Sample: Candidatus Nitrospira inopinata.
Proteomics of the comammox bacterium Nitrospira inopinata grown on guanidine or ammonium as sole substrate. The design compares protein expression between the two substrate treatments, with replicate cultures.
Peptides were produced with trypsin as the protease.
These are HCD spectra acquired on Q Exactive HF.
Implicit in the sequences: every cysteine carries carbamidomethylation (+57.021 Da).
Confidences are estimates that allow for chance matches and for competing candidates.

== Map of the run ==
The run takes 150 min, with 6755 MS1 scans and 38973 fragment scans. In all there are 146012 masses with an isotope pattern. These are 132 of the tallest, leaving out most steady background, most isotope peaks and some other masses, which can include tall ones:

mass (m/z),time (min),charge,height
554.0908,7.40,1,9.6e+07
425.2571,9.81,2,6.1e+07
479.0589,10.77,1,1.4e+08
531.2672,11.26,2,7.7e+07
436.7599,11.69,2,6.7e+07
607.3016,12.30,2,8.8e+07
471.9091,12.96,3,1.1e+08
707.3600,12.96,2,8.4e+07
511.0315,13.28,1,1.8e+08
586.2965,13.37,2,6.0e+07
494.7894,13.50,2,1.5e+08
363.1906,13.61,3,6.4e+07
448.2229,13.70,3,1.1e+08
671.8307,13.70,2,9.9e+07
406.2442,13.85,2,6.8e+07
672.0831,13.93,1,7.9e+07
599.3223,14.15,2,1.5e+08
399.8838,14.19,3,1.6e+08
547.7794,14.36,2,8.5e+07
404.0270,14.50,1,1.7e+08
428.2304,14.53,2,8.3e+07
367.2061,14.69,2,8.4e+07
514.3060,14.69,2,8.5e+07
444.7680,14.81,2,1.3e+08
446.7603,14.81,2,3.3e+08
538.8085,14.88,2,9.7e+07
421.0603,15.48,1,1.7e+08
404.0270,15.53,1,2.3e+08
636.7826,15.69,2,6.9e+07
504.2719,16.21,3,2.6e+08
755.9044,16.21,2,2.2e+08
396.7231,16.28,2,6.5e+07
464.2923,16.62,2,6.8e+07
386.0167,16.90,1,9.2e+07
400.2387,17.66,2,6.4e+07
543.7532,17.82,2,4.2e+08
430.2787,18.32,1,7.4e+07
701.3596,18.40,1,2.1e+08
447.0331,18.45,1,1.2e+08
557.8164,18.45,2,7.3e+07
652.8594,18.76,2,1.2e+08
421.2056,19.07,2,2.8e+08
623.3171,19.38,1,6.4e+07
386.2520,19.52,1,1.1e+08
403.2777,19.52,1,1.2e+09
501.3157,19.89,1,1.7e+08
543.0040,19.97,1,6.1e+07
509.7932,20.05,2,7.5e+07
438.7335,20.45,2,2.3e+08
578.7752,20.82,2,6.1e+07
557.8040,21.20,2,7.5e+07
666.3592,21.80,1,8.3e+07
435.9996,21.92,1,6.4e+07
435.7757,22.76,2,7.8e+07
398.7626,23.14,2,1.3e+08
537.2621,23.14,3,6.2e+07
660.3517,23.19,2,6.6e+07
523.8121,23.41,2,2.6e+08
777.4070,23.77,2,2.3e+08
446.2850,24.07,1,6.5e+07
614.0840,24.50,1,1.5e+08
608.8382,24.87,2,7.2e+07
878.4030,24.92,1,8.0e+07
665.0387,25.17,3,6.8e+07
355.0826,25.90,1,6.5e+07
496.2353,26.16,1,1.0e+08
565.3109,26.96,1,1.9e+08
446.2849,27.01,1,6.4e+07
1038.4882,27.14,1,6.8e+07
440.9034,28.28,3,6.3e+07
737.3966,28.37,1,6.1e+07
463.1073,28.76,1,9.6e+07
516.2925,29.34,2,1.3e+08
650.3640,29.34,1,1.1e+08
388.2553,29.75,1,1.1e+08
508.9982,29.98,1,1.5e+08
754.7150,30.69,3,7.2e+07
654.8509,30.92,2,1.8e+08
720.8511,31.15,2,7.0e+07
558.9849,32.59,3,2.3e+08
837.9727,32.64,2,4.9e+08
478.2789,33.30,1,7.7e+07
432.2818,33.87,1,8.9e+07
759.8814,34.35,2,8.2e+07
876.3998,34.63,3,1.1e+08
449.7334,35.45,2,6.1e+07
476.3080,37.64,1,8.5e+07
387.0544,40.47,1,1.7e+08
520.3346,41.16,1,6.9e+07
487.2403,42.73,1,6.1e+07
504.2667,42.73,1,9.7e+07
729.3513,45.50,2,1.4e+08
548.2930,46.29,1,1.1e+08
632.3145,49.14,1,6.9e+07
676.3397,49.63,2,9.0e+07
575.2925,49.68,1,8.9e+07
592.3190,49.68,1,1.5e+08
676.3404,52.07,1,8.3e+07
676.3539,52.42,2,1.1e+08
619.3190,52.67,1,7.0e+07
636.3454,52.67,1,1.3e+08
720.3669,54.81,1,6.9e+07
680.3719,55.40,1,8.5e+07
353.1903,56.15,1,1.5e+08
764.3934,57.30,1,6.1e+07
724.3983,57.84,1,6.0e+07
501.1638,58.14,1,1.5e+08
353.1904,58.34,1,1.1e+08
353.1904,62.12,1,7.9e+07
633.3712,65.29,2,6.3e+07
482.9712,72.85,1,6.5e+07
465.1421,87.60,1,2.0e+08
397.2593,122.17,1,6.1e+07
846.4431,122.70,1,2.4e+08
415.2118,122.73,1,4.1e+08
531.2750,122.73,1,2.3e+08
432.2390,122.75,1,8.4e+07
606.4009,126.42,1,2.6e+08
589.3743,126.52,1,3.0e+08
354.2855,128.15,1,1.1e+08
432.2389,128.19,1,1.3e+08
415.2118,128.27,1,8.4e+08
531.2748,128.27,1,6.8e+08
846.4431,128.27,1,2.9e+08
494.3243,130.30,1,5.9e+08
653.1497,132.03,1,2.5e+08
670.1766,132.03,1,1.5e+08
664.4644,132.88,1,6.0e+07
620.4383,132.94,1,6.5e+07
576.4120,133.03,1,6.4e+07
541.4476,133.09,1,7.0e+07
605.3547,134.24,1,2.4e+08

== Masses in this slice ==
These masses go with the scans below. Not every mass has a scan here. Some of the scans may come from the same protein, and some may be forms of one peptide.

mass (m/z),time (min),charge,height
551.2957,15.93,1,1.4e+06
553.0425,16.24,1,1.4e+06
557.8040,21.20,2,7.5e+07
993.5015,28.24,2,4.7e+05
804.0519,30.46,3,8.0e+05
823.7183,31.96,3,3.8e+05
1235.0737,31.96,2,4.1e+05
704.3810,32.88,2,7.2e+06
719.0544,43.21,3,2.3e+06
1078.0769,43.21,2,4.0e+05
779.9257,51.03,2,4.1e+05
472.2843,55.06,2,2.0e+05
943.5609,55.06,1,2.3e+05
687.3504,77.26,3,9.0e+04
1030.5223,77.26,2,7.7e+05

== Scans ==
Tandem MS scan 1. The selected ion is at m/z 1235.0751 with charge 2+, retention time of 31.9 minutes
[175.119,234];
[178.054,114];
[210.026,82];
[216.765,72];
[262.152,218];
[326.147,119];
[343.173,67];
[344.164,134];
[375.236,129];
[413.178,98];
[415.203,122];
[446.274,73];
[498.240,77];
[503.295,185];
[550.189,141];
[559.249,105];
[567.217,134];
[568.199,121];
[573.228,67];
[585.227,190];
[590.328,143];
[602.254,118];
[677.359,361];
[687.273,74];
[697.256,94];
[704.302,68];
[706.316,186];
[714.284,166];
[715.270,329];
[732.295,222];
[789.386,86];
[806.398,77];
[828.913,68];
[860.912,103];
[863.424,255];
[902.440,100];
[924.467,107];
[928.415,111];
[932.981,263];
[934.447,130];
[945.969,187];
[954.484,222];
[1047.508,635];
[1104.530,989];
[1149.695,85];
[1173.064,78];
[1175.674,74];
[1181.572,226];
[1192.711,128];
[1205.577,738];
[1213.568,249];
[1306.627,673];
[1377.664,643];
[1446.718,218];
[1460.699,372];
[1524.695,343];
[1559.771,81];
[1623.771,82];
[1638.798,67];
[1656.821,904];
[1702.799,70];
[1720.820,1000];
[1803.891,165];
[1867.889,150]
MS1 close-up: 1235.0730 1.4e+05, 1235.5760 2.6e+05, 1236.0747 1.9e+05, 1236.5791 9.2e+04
Rank 1: K[Carbamyl]GNSGDFPVM[Oxidation]ATTGPSGESSGALSR
Posterior probability: 50%
Competing matches: [Carbamyl]-KGNSGDFPVM[Oxidation]ATTGPSGESSGALSR 35%
The site of the modification is ambiguous.
Protein: Uncharacterized protein (NITINOP_1582, A0A0S4KTC6, Candidatus Nitrospira)
Ions assigned for the first candidate: 1720.820 is y18, 1104.530 is y12, 1656.821 is y18-CH4SO, 1205.577 is y13, 1306.627 is y14, 1377.664 is y15, 1047.508 is y11, 1460.699 is y16-CH4SO, 677.359 is y7, 1524.695 is y16, 863.424 is y9, 175.119 is y1, 732.295 is b7-NH3, 262.152 is y2, 585.227 is b6-NH3, 503.295 is y5, 1803.891 is y19-CH4SO, 1867.889 is y19, 590.328 is y6, 344.164 is internal PVM[Oxidation], 934.447 is y19++, 375.236 is y3, 415.203 is internal PVM[Oxidation]A, 326.147 is b3-NH3, 602.254 is b6, 928.415 is b9-NH3, 860.912 is y18++, 413.178 is b4-NH3, 1623.771 is y17, 1559.771 is y17-CH4SO, 806.398 is y8, 446.274 is y4, 1702.799 is y18-H2O, 828.913 is y18-CH4SO++, 343.173 is b3

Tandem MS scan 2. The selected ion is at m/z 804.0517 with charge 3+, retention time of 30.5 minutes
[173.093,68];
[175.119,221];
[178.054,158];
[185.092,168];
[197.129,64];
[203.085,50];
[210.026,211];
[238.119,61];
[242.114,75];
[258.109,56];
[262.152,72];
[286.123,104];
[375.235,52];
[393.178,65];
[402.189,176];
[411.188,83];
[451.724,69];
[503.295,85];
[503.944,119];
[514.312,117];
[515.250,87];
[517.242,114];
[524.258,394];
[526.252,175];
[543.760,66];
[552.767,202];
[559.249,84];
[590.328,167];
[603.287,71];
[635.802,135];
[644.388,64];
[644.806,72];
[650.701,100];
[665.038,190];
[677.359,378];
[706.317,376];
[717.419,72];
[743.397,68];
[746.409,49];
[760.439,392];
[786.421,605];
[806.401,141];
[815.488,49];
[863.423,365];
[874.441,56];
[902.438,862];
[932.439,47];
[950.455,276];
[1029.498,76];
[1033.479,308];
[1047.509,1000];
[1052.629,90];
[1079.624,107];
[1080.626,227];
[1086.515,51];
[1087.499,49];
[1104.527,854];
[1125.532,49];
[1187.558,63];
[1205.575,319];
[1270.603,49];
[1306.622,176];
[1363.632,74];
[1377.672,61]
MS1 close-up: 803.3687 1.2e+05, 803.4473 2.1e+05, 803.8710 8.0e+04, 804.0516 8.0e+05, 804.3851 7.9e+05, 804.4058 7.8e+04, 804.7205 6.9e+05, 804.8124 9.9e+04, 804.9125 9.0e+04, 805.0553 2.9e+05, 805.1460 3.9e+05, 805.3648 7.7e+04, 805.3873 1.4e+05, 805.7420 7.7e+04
Rank 1: KGNSGDFPVMATTGPSGESSGALSR
Posterior probability: 99%
Competing matches: n/a
Protein: Uncharacterized protein (NITINOP_1582, A0A0S4KTC6, Candidatus Nitrospira)
Ions assigned: 1047.509 is y11, 902.438 is b9, 1104.527 is b11, 524.258 is y11++, 677.359 is y7, 706.317 is b7, 863.423 is y9, 1205.575 is b12, 1033.479 is b10, 950.455 is y10, 175.119 is y1, 552.767 is b11++, 1306.622 is b13, 402.189 is b8++, 185.092 is internal PS, 590.328 is y6, 806.401 is y8, 517.242 is b10++, 515.250 is y11-H2O++, 503.295 is y5, 559.249 is b6, 1029.498 is y11-H2O, 242.114 is internal GPS, 1363.632 is b14, 644.806 is b13-H2O++, 262.152 is y2, 603.287 is b12++, 451.724 is b9++, 173.093 is internal AT, 543.760 is b11-H2O++, 197.129 is internal PV, 1187.558 is b12-H2O, 1377.672 is y15, 874.441 is a9, 375.235 is y3, 1086.515 is b11-H2O, 203.085 is internal MA, 1087.499 is b11-NH3, 932.439 is y10-H2O

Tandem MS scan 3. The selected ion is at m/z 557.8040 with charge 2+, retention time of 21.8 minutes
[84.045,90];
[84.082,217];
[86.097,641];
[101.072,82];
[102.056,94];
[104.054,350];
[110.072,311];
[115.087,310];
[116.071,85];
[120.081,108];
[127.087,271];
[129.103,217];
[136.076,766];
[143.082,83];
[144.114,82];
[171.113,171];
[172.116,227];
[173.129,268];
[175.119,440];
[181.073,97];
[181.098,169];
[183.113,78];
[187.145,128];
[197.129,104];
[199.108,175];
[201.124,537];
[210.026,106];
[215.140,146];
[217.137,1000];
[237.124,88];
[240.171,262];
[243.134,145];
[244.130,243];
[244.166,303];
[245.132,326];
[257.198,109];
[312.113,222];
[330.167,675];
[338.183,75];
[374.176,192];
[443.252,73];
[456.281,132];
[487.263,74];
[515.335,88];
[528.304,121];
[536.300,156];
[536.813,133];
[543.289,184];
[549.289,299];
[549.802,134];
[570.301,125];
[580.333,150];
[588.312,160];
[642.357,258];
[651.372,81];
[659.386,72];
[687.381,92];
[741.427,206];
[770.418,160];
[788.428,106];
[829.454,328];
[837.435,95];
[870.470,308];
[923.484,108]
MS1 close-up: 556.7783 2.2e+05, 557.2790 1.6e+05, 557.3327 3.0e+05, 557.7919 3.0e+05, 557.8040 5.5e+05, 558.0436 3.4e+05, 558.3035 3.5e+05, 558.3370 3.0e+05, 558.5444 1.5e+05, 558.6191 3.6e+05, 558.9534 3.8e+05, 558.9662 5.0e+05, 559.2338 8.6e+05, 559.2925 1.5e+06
Rank 1: MLEVVNGQPK
Posterior probability: 75%
Competing matches: n/a
Protein: Uncharacterized protein (NITINOP_1582, A0A0S4KTC6, Candidatus Nitrospira), if the peptide is right
Ions assigned: 217.137 is a2, 86.097 is immonium L/I, 104.054 is immonium M, 245.132 is b2, 870.470 is y8, 244.166 is y2, 549.289 is parent-NH3++, 642.357 is y6, 84.082 is immonium K-NH3, 129.103 is y1-H2O, 741.427 is y7, 374.176 is b3, 543.289 is y5, 102.056 is immonium E, 84.045 is immonium E-H2O, 101.072 is immonium Q

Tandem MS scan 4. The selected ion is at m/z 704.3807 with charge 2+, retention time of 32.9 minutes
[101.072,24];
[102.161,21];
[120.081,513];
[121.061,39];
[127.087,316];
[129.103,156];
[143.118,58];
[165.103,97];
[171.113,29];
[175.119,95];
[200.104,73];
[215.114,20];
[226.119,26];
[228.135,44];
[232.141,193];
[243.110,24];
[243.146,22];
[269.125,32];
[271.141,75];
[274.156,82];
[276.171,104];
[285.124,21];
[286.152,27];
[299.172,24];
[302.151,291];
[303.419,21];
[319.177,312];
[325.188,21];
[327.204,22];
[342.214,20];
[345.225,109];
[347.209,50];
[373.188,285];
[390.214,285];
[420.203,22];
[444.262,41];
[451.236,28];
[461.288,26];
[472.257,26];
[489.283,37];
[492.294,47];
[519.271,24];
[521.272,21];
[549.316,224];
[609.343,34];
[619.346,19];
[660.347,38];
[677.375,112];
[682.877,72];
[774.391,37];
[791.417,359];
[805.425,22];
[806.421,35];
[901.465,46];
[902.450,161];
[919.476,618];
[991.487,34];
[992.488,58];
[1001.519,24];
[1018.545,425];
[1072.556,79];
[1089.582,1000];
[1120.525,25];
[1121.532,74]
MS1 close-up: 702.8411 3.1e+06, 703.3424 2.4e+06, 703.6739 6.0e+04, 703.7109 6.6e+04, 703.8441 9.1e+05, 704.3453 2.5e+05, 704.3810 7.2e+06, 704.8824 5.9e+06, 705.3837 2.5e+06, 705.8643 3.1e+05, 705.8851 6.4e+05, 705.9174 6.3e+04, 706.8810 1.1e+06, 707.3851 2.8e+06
Rank 1: FK[Carbamyl]AVQNQGFLGR
Posterior probability: 75%
Competing matches: [Carbamyl]-FKAVQNQGFLGR 15%
The site of the modification is ambiguous.
Protein: Uncharacterized protein (NITINOP_1582, A0A0S4KTC6, Candidatus Nitrospira)
Ions assigned for the first candidate: 1089.582 is y10, 919.476 is y8, 120.081 is immonium F, 1018.545 is y9, 791.417 is y7, 319.177 is b2, 302.151 is b2-NH3, 373.188 is b3-NH3, 390.214 is b3, 549.316 is y5, 232.141 is y2, 902.450 is y8-NH3, 677.375 is y6, 345.225 is y3, 175.119 is y1, 1072.556 is y10-NH3, 143.118 is internal AV-CO, 492.294 is y4, 228.135 is internal VQ, 660.347 is y6-NH3, 489.283 is b4, 774.391 is y7-NH3, 171.113 is internal AV, 461.288 is a4, 472.257 is b4-NH3, 1001.519 is y9-NH3, 299.172 is internal AVQ, 243.110 is internal QN, 101.072 is immonium Q, 243.146 is internal K[Carbamyl]A, 342.214 is internal K[Carbamyl]AV, 215.114 is y2-NH3

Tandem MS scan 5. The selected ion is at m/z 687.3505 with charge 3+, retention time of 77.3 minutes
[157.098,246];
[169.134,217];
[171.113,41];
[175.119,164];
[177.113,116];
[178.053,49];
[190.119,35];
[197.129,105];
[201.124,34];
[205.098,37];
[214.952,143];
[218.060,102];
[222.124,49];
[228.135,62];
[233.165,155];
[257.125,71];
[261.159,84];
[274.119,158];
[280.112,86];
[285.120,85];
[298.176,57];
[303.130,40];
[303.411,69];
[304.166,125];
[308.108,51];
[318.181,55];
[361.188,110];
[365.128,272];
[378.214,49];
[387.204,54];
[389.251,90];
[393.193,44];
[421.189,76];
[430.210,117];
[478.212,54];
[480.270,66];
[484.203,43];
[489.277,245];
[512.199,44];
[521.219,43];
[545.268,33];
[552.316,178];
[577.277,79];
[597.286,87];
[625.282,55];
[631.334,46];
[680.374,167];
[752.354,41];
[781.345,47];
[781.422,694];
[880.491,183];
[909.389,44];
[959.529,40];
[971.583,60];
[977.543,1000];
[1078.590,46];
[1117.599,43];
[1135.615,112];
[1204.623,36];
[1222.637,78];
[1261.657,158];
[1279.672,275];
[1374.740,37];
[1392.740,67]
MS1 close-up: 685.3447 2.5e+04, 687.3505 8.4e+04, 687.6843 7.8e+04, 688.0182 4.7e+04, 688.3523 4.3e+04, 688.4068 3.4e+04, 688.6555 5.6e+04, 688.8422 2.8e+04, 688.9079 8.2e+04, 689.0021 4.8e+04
Rank 1: [Carbamyl]-LFGCFIGSGTPVTQYTIR
Posterior probability: 85%
Competing matches: n/a
Protein: Uncharacterized protein (NITINOP_1582, A0A0S4KTC6, Candidatus Nitrospira)
Ions assigned: 977.543 is y8, 781.422 is y6, 1279.672 is y12, 365.128 is internal FGC, 157.098 is b1, 489.277 is y8++, 169.134 is internal PV-CO, 880.491 is y7, 552.316 is y4, 680.374 is y5, 175.119 is y1, 1261.657 is y12-H2O, 233.165 is internal FI-CO, 304.166 is b2, 1135.615 is y10, 361.188 is b3, 197.129 is internal PV, 218.060 is internal GC, 389.251 is y3, 280.112 is internal CF-CO, 261.159 is internal FI, 1222.637 is y11, 421.189 is internal CFI, 1392.740 is y13, 480.270 is y8-H2O++, 298.176 is internal TPV, 318.181 is internal FIG, 478.212 is internal GCFI, 308.108 is internal CF, 631.334 is y12-H2O++, 1078.590 is y9, 512.199 is internal FGCF, 521.219 is b4, 1117.599 is y10-H2O, 171.113 is internal IG, 303.130 is internal GSGT, 959.529 is y8-H2O, 205.098 is internal FG, 1374.740 is y13-H2O, 201.124 is internal VT

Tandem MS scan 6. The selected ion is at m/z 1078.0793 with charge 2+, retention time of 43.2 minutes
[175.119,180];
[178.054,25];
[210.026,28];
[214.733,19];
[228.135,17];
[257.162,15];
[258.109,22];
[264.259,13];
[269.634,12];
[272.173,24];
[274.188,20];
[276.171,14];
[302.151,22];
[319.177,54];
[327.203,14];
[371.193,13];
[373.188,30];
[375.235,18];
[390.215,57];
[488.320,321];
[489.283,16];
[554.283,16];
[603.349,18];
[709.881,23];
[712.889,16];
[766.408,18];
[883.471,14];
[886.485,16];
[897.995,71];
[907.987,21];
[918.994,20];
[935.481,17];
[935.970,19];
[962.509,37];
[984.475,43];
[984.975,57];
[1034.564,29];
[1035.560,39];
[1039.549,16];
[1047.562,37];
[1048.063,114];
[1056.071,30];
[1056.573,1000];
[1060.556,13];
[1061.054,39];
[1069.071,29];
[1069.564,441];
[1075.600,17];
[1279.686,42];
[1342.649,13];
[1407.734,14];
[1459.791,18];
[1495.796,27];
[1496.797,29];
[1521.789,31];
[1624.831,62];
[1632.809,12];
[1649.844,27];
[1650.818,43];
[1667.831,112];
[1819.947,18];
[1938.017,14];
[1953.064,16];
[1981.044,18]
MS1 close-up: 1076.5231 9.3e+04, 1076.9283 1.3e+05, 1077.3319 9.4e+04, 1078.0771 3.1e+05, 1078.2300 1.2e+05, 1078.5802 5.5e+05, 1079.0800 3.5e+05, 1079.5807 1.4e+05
Rank 1: FK[Carbamyl]AVQNQGFLGRYDLTVR
Posterior probability: 50%
Competing matches: [Carbamyl]-FKAVQNQGFLGRYDLTVR 40%
The site of the modification is ambiguous.
Protein: Uncharacterized protein (NITINOP_1582, A0A0S4KTC6, Candidatus Nitrospira)
Ions assigned for the first candidate: 1069.564 is parent-NH3++, 488.320 is y4, 175.119 is y1, 1667.831 is b14, 390.215 is b3, 319.177 is b2, 1650.818 is b14-NH3, 1279.686 is y11-NH3, 962.509 is y8-NH3, 1521.789 is y13-NH3, 373.188 is b3-NH3, 1069.071 is parent-H2O++, 302.151 is b2-NH3, 918.994 is y16++, 274.188 is y2, 375.235 is y3, 603.349 is y5, 766.408 is y6, 1819.947 is y16-NH3, 1981.044 is b17, 1075.600 is y9-NH3, 228.135 is internal VQ, 489.283 is b4, 712.889 is y12++, 257.162 is y2-NH3, 1407.734 is y12-NH3, 883.471 is y15++

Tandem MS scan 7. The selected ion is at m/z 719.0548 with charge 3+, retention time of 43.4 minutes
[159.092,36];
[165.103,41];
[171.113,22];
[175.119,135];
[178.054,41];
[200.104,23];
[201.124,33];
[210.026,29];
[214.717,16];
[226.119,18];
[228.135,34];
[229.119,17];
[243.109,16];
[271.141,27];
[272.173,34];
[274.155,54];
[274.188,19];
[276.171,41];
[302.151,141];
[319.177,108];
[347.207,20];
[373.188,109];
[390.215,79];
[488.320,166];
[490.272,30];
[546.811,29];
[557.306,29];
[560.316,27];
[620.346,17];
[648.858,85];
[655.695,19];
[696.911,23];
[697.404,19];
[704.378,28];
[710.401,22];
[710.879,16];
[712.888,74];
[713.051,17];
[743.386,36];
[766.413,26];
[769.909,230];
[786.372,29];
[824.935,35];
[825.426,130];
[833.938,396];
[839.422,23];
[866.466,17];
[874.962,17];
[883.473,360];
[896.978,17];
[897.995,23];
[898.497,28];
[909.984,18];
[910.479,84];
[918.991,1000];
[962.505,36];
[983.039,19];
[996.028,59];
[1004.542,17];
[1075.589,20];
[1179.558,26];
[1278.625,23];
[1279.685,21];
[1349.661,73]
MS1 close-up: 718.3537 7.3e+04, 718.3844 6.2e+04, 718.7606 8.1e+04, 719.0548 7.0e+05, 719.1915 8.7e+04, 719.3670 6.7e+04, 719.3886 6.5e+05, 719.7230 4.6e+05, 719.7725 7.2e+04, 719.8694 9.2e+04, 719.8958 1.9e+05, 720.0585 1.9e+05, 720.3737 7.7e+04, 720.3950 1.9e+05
Rank 1: FK[Carbamyl]AVQNQGFLGRYDLTVR
Posterior probability: 85%
Competing matches: n/a
Protein: Uncharacterized protein (NITINOP_1582, A0A0S4KTC6, Candidatus Nitrospira)
Ions assigned: 918.991 is y16++, 833.938 is y14++, 883.473 is y15++, 769.909 is y13++, 488.320 is y4, 302.151 is b2-NH3, 175.119 is y1, 373.188 is b3-NH3, 319.177 is b2, 648.858 is y11++, 910.479 is y16-NH3++, 390.215 is b3, 712.888 is y12++, 996.028 is y17-NH3++, 962.505 is y8-NH3, 824.935 is y14-H2O++, 228.135 is internal VQ, 201.124 is internal TV, 490.272 is y8++, 546.811 is y9++, 704.378 is y12-NH3++, 766.413 is y6, 171.113 is internal AV, 1279.685 is y11-NH3, 1075.589 is y9-NH3, 274.188 is y2, 909.984 is y16-H2O++, 1004.542 is y17++, 620.346 is y10++, 713.051 is parent-H2O+++, 874.962 is y15-NH3++, 229.119 is internal DL, 243.109 is internal QN

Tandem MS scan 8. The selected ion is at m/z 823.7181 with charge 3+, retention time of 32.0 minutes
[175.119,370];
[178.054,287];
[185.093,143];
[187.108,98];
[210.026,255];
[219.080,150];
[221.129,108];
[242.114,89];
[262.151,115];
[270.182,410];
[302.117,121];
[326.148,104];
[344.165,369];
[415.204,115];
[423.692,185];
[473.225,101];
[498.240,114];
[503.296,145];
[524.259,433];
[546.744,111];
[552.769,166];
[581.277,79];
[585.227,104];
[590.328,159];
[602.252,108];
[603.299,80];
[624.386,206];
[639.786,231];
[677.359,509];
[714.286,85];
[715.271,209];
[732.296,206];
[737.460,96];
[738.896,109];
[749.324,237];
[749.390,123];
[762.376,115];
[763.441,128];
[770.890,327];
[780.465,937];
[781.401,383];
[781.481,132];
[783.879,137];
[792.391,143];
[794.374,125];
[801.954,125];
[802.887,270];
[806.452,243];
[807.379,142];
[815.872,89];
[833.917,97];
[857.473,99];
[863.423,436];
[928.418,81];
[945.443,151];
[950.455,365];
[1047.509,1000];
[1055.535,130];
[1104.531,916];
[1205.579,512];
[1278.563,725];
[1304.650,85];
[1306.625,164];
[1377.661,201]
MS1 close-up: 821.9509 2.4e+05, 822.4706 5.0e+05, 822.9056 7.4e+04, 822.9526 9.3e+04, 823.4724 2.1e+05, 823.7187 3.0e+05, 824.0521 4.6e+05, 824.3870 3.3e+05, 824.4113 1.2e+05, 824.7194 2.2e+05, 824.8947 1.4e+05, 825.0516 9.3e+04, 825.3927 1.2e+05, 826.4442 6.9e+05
Compared with scan 2, this peptide measures about 59.00 Da heavier. The peaks in common include scan 2's y5, y6, y7, y9, y10, y11, y11++ and y15. Moved by the same mass, divided by the ion's charge: scan 2's b10++ to 546.744.
Rank 1: [Carbamyl]-KGNSGDFPVM[Oxidation]ATTGPSGESSGALSR
Posterior probability: 85%
Competing matches: K[Carbamyl]GNSGDFPVM[Oxidation]ATTGPSGESSGALSR 5%
The site of the modification is ambiguous.
Protein: Uncharacterized protein (NITINOP_1582, A0A0S4KTC6, Candidatus Nitrospira)
Ions assigned for the first candidate: 1047.509 is y11, 1104.531 is y12, 1205.579 is y13, 677.359 is y7, 863.423 is y9, 524.259 is y11++, 175.119 is y1, 344.165 is internal PVM[Oxidation], 950.455 is y10, 749.324 is b7, 732.296 is b7-NH3, 1377.661 is y15, 423.692 is b8++, 552.769 is y12++, 1306.625 is y14, 590.328 is y6, 945.443 is b9, 219.080 is internal M[Oxidation]A, 503.296 is y5, 185.093 is internal PS, 415.204 is internal PVM[Oxidation]A, 262.151 is y2, 546.744 is b10++, 602.252 is b6, 326.148 is b3-NH3, 585.227 is b6-NH3, 473.225 is b9++, 242.114 is internal GPS, 928.418 is b9-NH3

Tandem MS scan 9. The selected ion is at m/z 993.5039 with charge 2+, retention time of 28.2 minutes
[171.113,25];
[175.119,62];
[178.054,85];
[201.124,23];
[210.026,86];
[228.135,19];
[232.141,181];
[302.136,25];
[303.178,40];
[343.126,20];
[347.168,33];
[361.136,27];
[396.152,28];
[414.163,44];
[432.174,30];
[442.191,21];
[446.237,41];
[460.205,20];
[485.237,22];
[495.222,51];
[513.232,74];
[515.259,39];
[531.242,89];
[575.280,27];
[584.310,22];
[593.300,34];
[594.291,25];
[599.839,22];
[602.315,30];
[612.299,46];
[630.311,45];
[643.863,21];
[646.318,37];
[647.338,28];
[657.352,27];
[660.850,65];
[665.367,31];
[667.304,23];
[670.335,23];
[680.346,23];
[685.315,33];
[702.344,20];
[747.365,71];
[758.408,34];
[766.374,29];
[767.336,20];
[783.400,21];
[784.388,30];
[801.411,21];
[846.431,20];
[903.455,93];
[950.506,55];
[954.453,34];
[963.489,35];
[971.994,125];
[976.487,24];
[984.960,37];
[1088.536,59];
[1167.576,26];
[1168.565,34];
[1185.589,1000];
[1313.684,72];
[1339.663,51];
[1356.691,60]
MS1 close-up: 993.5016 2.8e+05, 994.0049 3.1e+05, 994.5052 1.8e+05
Rank 1: VAGTSDVKPGQGVTAE[Carboxy]VNGR
Posterior probability: 30%
Competing matches: n/a
Protein: Dioxygenase, ferredoxin subunit (NITINOP_2242, A0A0S4KVM3, Candidatus Nitrospira), if the peptide is right
Ions assigned: 232.141 is y2, 531.242 is b6, 513.232 is b6-H2O, 175.119 is y1, 1356.691 is y13, 1339.663 is y13-NH3, 612.299 is b7-H2O, 630.311 is b7, 758.408 is b8, 602.315 is a7, 171.113 is b2, 670.335 is y13-NH3++, 228.135 is b3

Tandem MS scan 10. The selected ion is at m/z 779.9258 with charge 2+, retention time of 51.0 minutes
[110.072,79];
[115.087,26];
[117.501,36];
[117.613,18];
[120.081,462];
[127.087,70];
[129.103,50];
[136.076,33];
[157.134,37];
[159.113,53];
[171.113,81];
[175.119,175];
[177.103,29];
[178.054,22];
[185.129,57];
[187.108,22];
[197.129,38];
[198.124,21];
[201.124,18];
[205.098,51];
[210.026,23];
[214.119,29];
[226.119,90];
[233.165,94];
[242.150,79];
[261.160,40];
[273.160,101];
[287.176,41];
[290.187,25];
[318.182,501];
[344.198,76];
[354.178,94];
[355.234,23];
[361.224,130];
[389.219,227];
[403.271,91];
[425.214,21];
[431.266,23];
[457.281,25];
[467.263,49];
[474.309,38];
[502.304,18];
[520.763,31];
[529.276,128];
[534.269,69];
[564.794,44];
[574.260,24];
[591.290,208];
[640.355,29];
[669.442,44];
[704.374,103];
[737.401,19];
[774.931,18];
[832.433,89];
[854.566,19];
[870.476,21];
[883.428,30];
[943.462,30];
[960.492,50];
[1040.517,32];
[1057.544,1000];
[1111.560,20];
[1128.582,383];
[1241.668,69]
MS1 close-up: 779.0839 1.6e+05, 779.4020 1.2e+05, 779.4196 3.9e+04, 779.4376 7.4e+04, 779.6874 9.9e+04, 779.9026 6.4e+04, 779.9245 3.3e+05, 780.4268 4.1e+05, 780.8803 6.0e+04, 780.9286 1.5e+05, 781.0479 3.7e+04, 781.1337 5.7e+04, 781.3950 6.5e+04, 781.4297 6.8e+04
Rank 1: IGFIAPQQIGPFDR
Posterior probability: 99%
Competing matches: n/a
Protein: Uncharacterized protein (NITINOP_1582, A0A0S4KTC6, Candidatus Nitrospira)
Ions assigned: 1057.544 is y9, 318.182 is b3, 120.081 is immonium F, 1128.582 is y10, 389.219 is internal GFIA, 591.290 is y5, 175.119 is y1, 529.276 is y9++, 704.374 is y6, 354.178 is internal PQQ, 233.165 is internal FI-CO, 403.271 is a4, 226.119 is internal PQ, 832.433 is y7, 171.113 is b2, 242.150 is internal QI, 534.269 is y4, 1241.668 is y11, 185.129 is internal IA, 205.098 is internal GF, 960.492 is y8, 467.263 is internal PQQI, 564.794 is y10++, 261.160 is internal FI, 474.309 is a5, 157.134 is internal IA-CO, 1040.517 is y9-NH3, 520.763 is y9-NH3++, 943.462 is y8-NH3, 177.103 is internal GF-CO, 290.187 is a3, 574.260 is y5-NH3, 431.266 is b4, 198.124 is internal PQ-CO, 425.214 is internal APQQ, 1111.560 is y10-NH3, 502.304 is b5

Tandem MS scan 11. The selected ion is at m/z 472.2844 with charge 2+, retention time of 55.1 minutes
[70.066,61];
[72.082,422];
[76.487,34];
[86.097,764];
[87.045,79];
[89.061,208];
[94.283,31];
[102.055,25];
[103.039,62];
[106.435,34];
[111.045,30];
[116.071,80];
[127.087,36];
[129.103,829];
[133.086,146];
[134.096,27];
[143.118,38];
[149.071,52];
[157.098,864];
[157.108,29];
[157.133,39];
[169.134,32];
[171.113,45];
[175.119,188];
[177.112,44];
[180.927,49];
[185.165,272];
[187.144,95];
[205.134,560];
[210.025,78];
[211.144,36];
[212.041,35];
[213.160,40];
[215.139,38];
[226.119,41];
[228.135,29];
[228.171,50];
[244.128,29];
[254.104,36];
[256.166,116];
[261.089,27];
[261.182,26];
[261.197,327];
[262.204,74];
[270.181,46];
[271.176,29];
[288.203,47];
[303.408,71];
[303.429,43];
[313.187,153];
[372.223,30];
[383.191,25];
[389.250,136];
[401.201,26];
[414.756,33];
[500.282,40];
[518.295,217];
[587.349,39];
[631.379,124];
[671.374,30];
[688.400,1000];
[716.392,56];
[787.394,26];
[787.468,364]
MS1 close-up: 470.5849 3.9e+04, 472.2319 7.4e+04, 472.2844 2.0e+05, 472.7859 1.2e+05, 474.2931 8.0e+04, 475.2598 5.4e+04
Rank 1: [Carbamyl]-LVGLETIR
Posterior probability: 90%
Competing matches: n/a
Protein: RDD domain-containing protein (NITINOP_0090, A0A0S4KPI2, Candidatus Nitrospira)
Ions assigned: 688.400 is y6, 157.098 is b1, 129.103 is a1, 86.097 is immonium L/I, 72.082 is immonium V, 787.468 is y7, 518.295 is y4, 175.119 is y1, 313.187 is b3, 389.250 is y3, 631.379 is y5, 256.166 is b2, 187.144 is internal TI-CO, 228.171 is a2, 288.203 is y2, 270.181 is internal VGL, 171.113 is internal GL, 500.282 is y4-H2O, 143.118 is internal GL-CO, 215.139 is internal TI, 671.374 is y6-NH3, 372.223 is y3-NH3, 157.108 is y1-H2O, 271.176 is y2-NH3, 401.201 is internal GLET, 102.055 is immonium E

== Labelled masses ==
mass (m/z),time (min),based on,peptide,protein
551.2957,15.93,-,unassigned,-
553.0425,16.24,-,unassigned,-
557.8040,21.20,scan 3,MLEVVNGQPK (uncertain),"Uncharacterized protein (A0A0S4KTC6), if the peptide is right"
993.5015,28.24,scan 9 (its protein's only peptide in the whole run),VAGTSDVKPGQGVTAE[Carboxy]VNGR (only a guess),"Dioxygenase, ferredoxin subunit (A0A0S4KVM3), if the peptide is right (rests on one peptide)"
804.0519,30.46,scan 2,KGNSGDFPVMATTGPSGESSGALSR,Uncharacterized protein (A0A0S4KTC6)
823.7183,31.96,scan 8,[Carbamyl]-KGNSGDFPVM[Oxidation]ATTGPSGESSGALSR (site uncertain),Uncharacterized protein (A0A0S4KTC6)
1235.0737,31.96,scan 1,K[Carbamyl]GNSGDFPVM[Oxidation]ATTGPSGESSGALSR (site uncertain),Uncharacterized protein (A0A0S4KTC6)
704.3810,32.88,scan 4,FK[Carbamyl]AVQNQGFLGR (site uncertain),Uncharacterized protein (A0A0S4KTC6)
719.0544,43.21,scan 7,FK[Carbamyl]AVQNQGFLGRYDLTVR,Uncharacterized protein (A0A0S4KTC6)
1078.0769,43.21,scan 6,FK[Carbamyl]AVQNQGFLGRYDLTVR (site uncertain),Uncharacterized protein (A0A0S4KTC6)
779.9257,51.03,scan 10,IGFIAPQQIGPFDR,Uncharacterized protein (A0A0S4KTC6)
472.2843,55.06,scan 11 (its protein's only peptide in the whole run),[Carbamyl]-LVGLETIR,RDD domain-containing protein (A0A0S4KPI2) (rests on one peptide)
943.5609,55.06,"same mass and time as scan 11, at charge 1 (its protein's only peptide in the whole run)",[Carbamyl]-LVGLETIR,RDD domain-containing protein (A0A0S4KPI2) (rests on one peptide)
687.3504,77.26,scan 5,[Carbamyl]-LFGCFIGSGTPVTQYTIR,Uncharacterized protein (A0A0S4KTC6)
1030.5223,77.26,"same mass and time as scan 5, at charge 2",[Carbamyl]-LFGCFIGSGTPVTQYTIR,Uncharacterized protein (A0A0S4KTC6)

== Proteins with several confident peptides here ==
- Scans 1, 2, 4, 5, 6, 7, 8 and 10: 5 peptides of Uncharacterized protein (NITINOP_1582, A0A0S4KTC6, Candidatus Nitrospira). These scans cover residues 426-443, 469-482 and 599-641 of its 725 residues. Scan 3 may belong here too.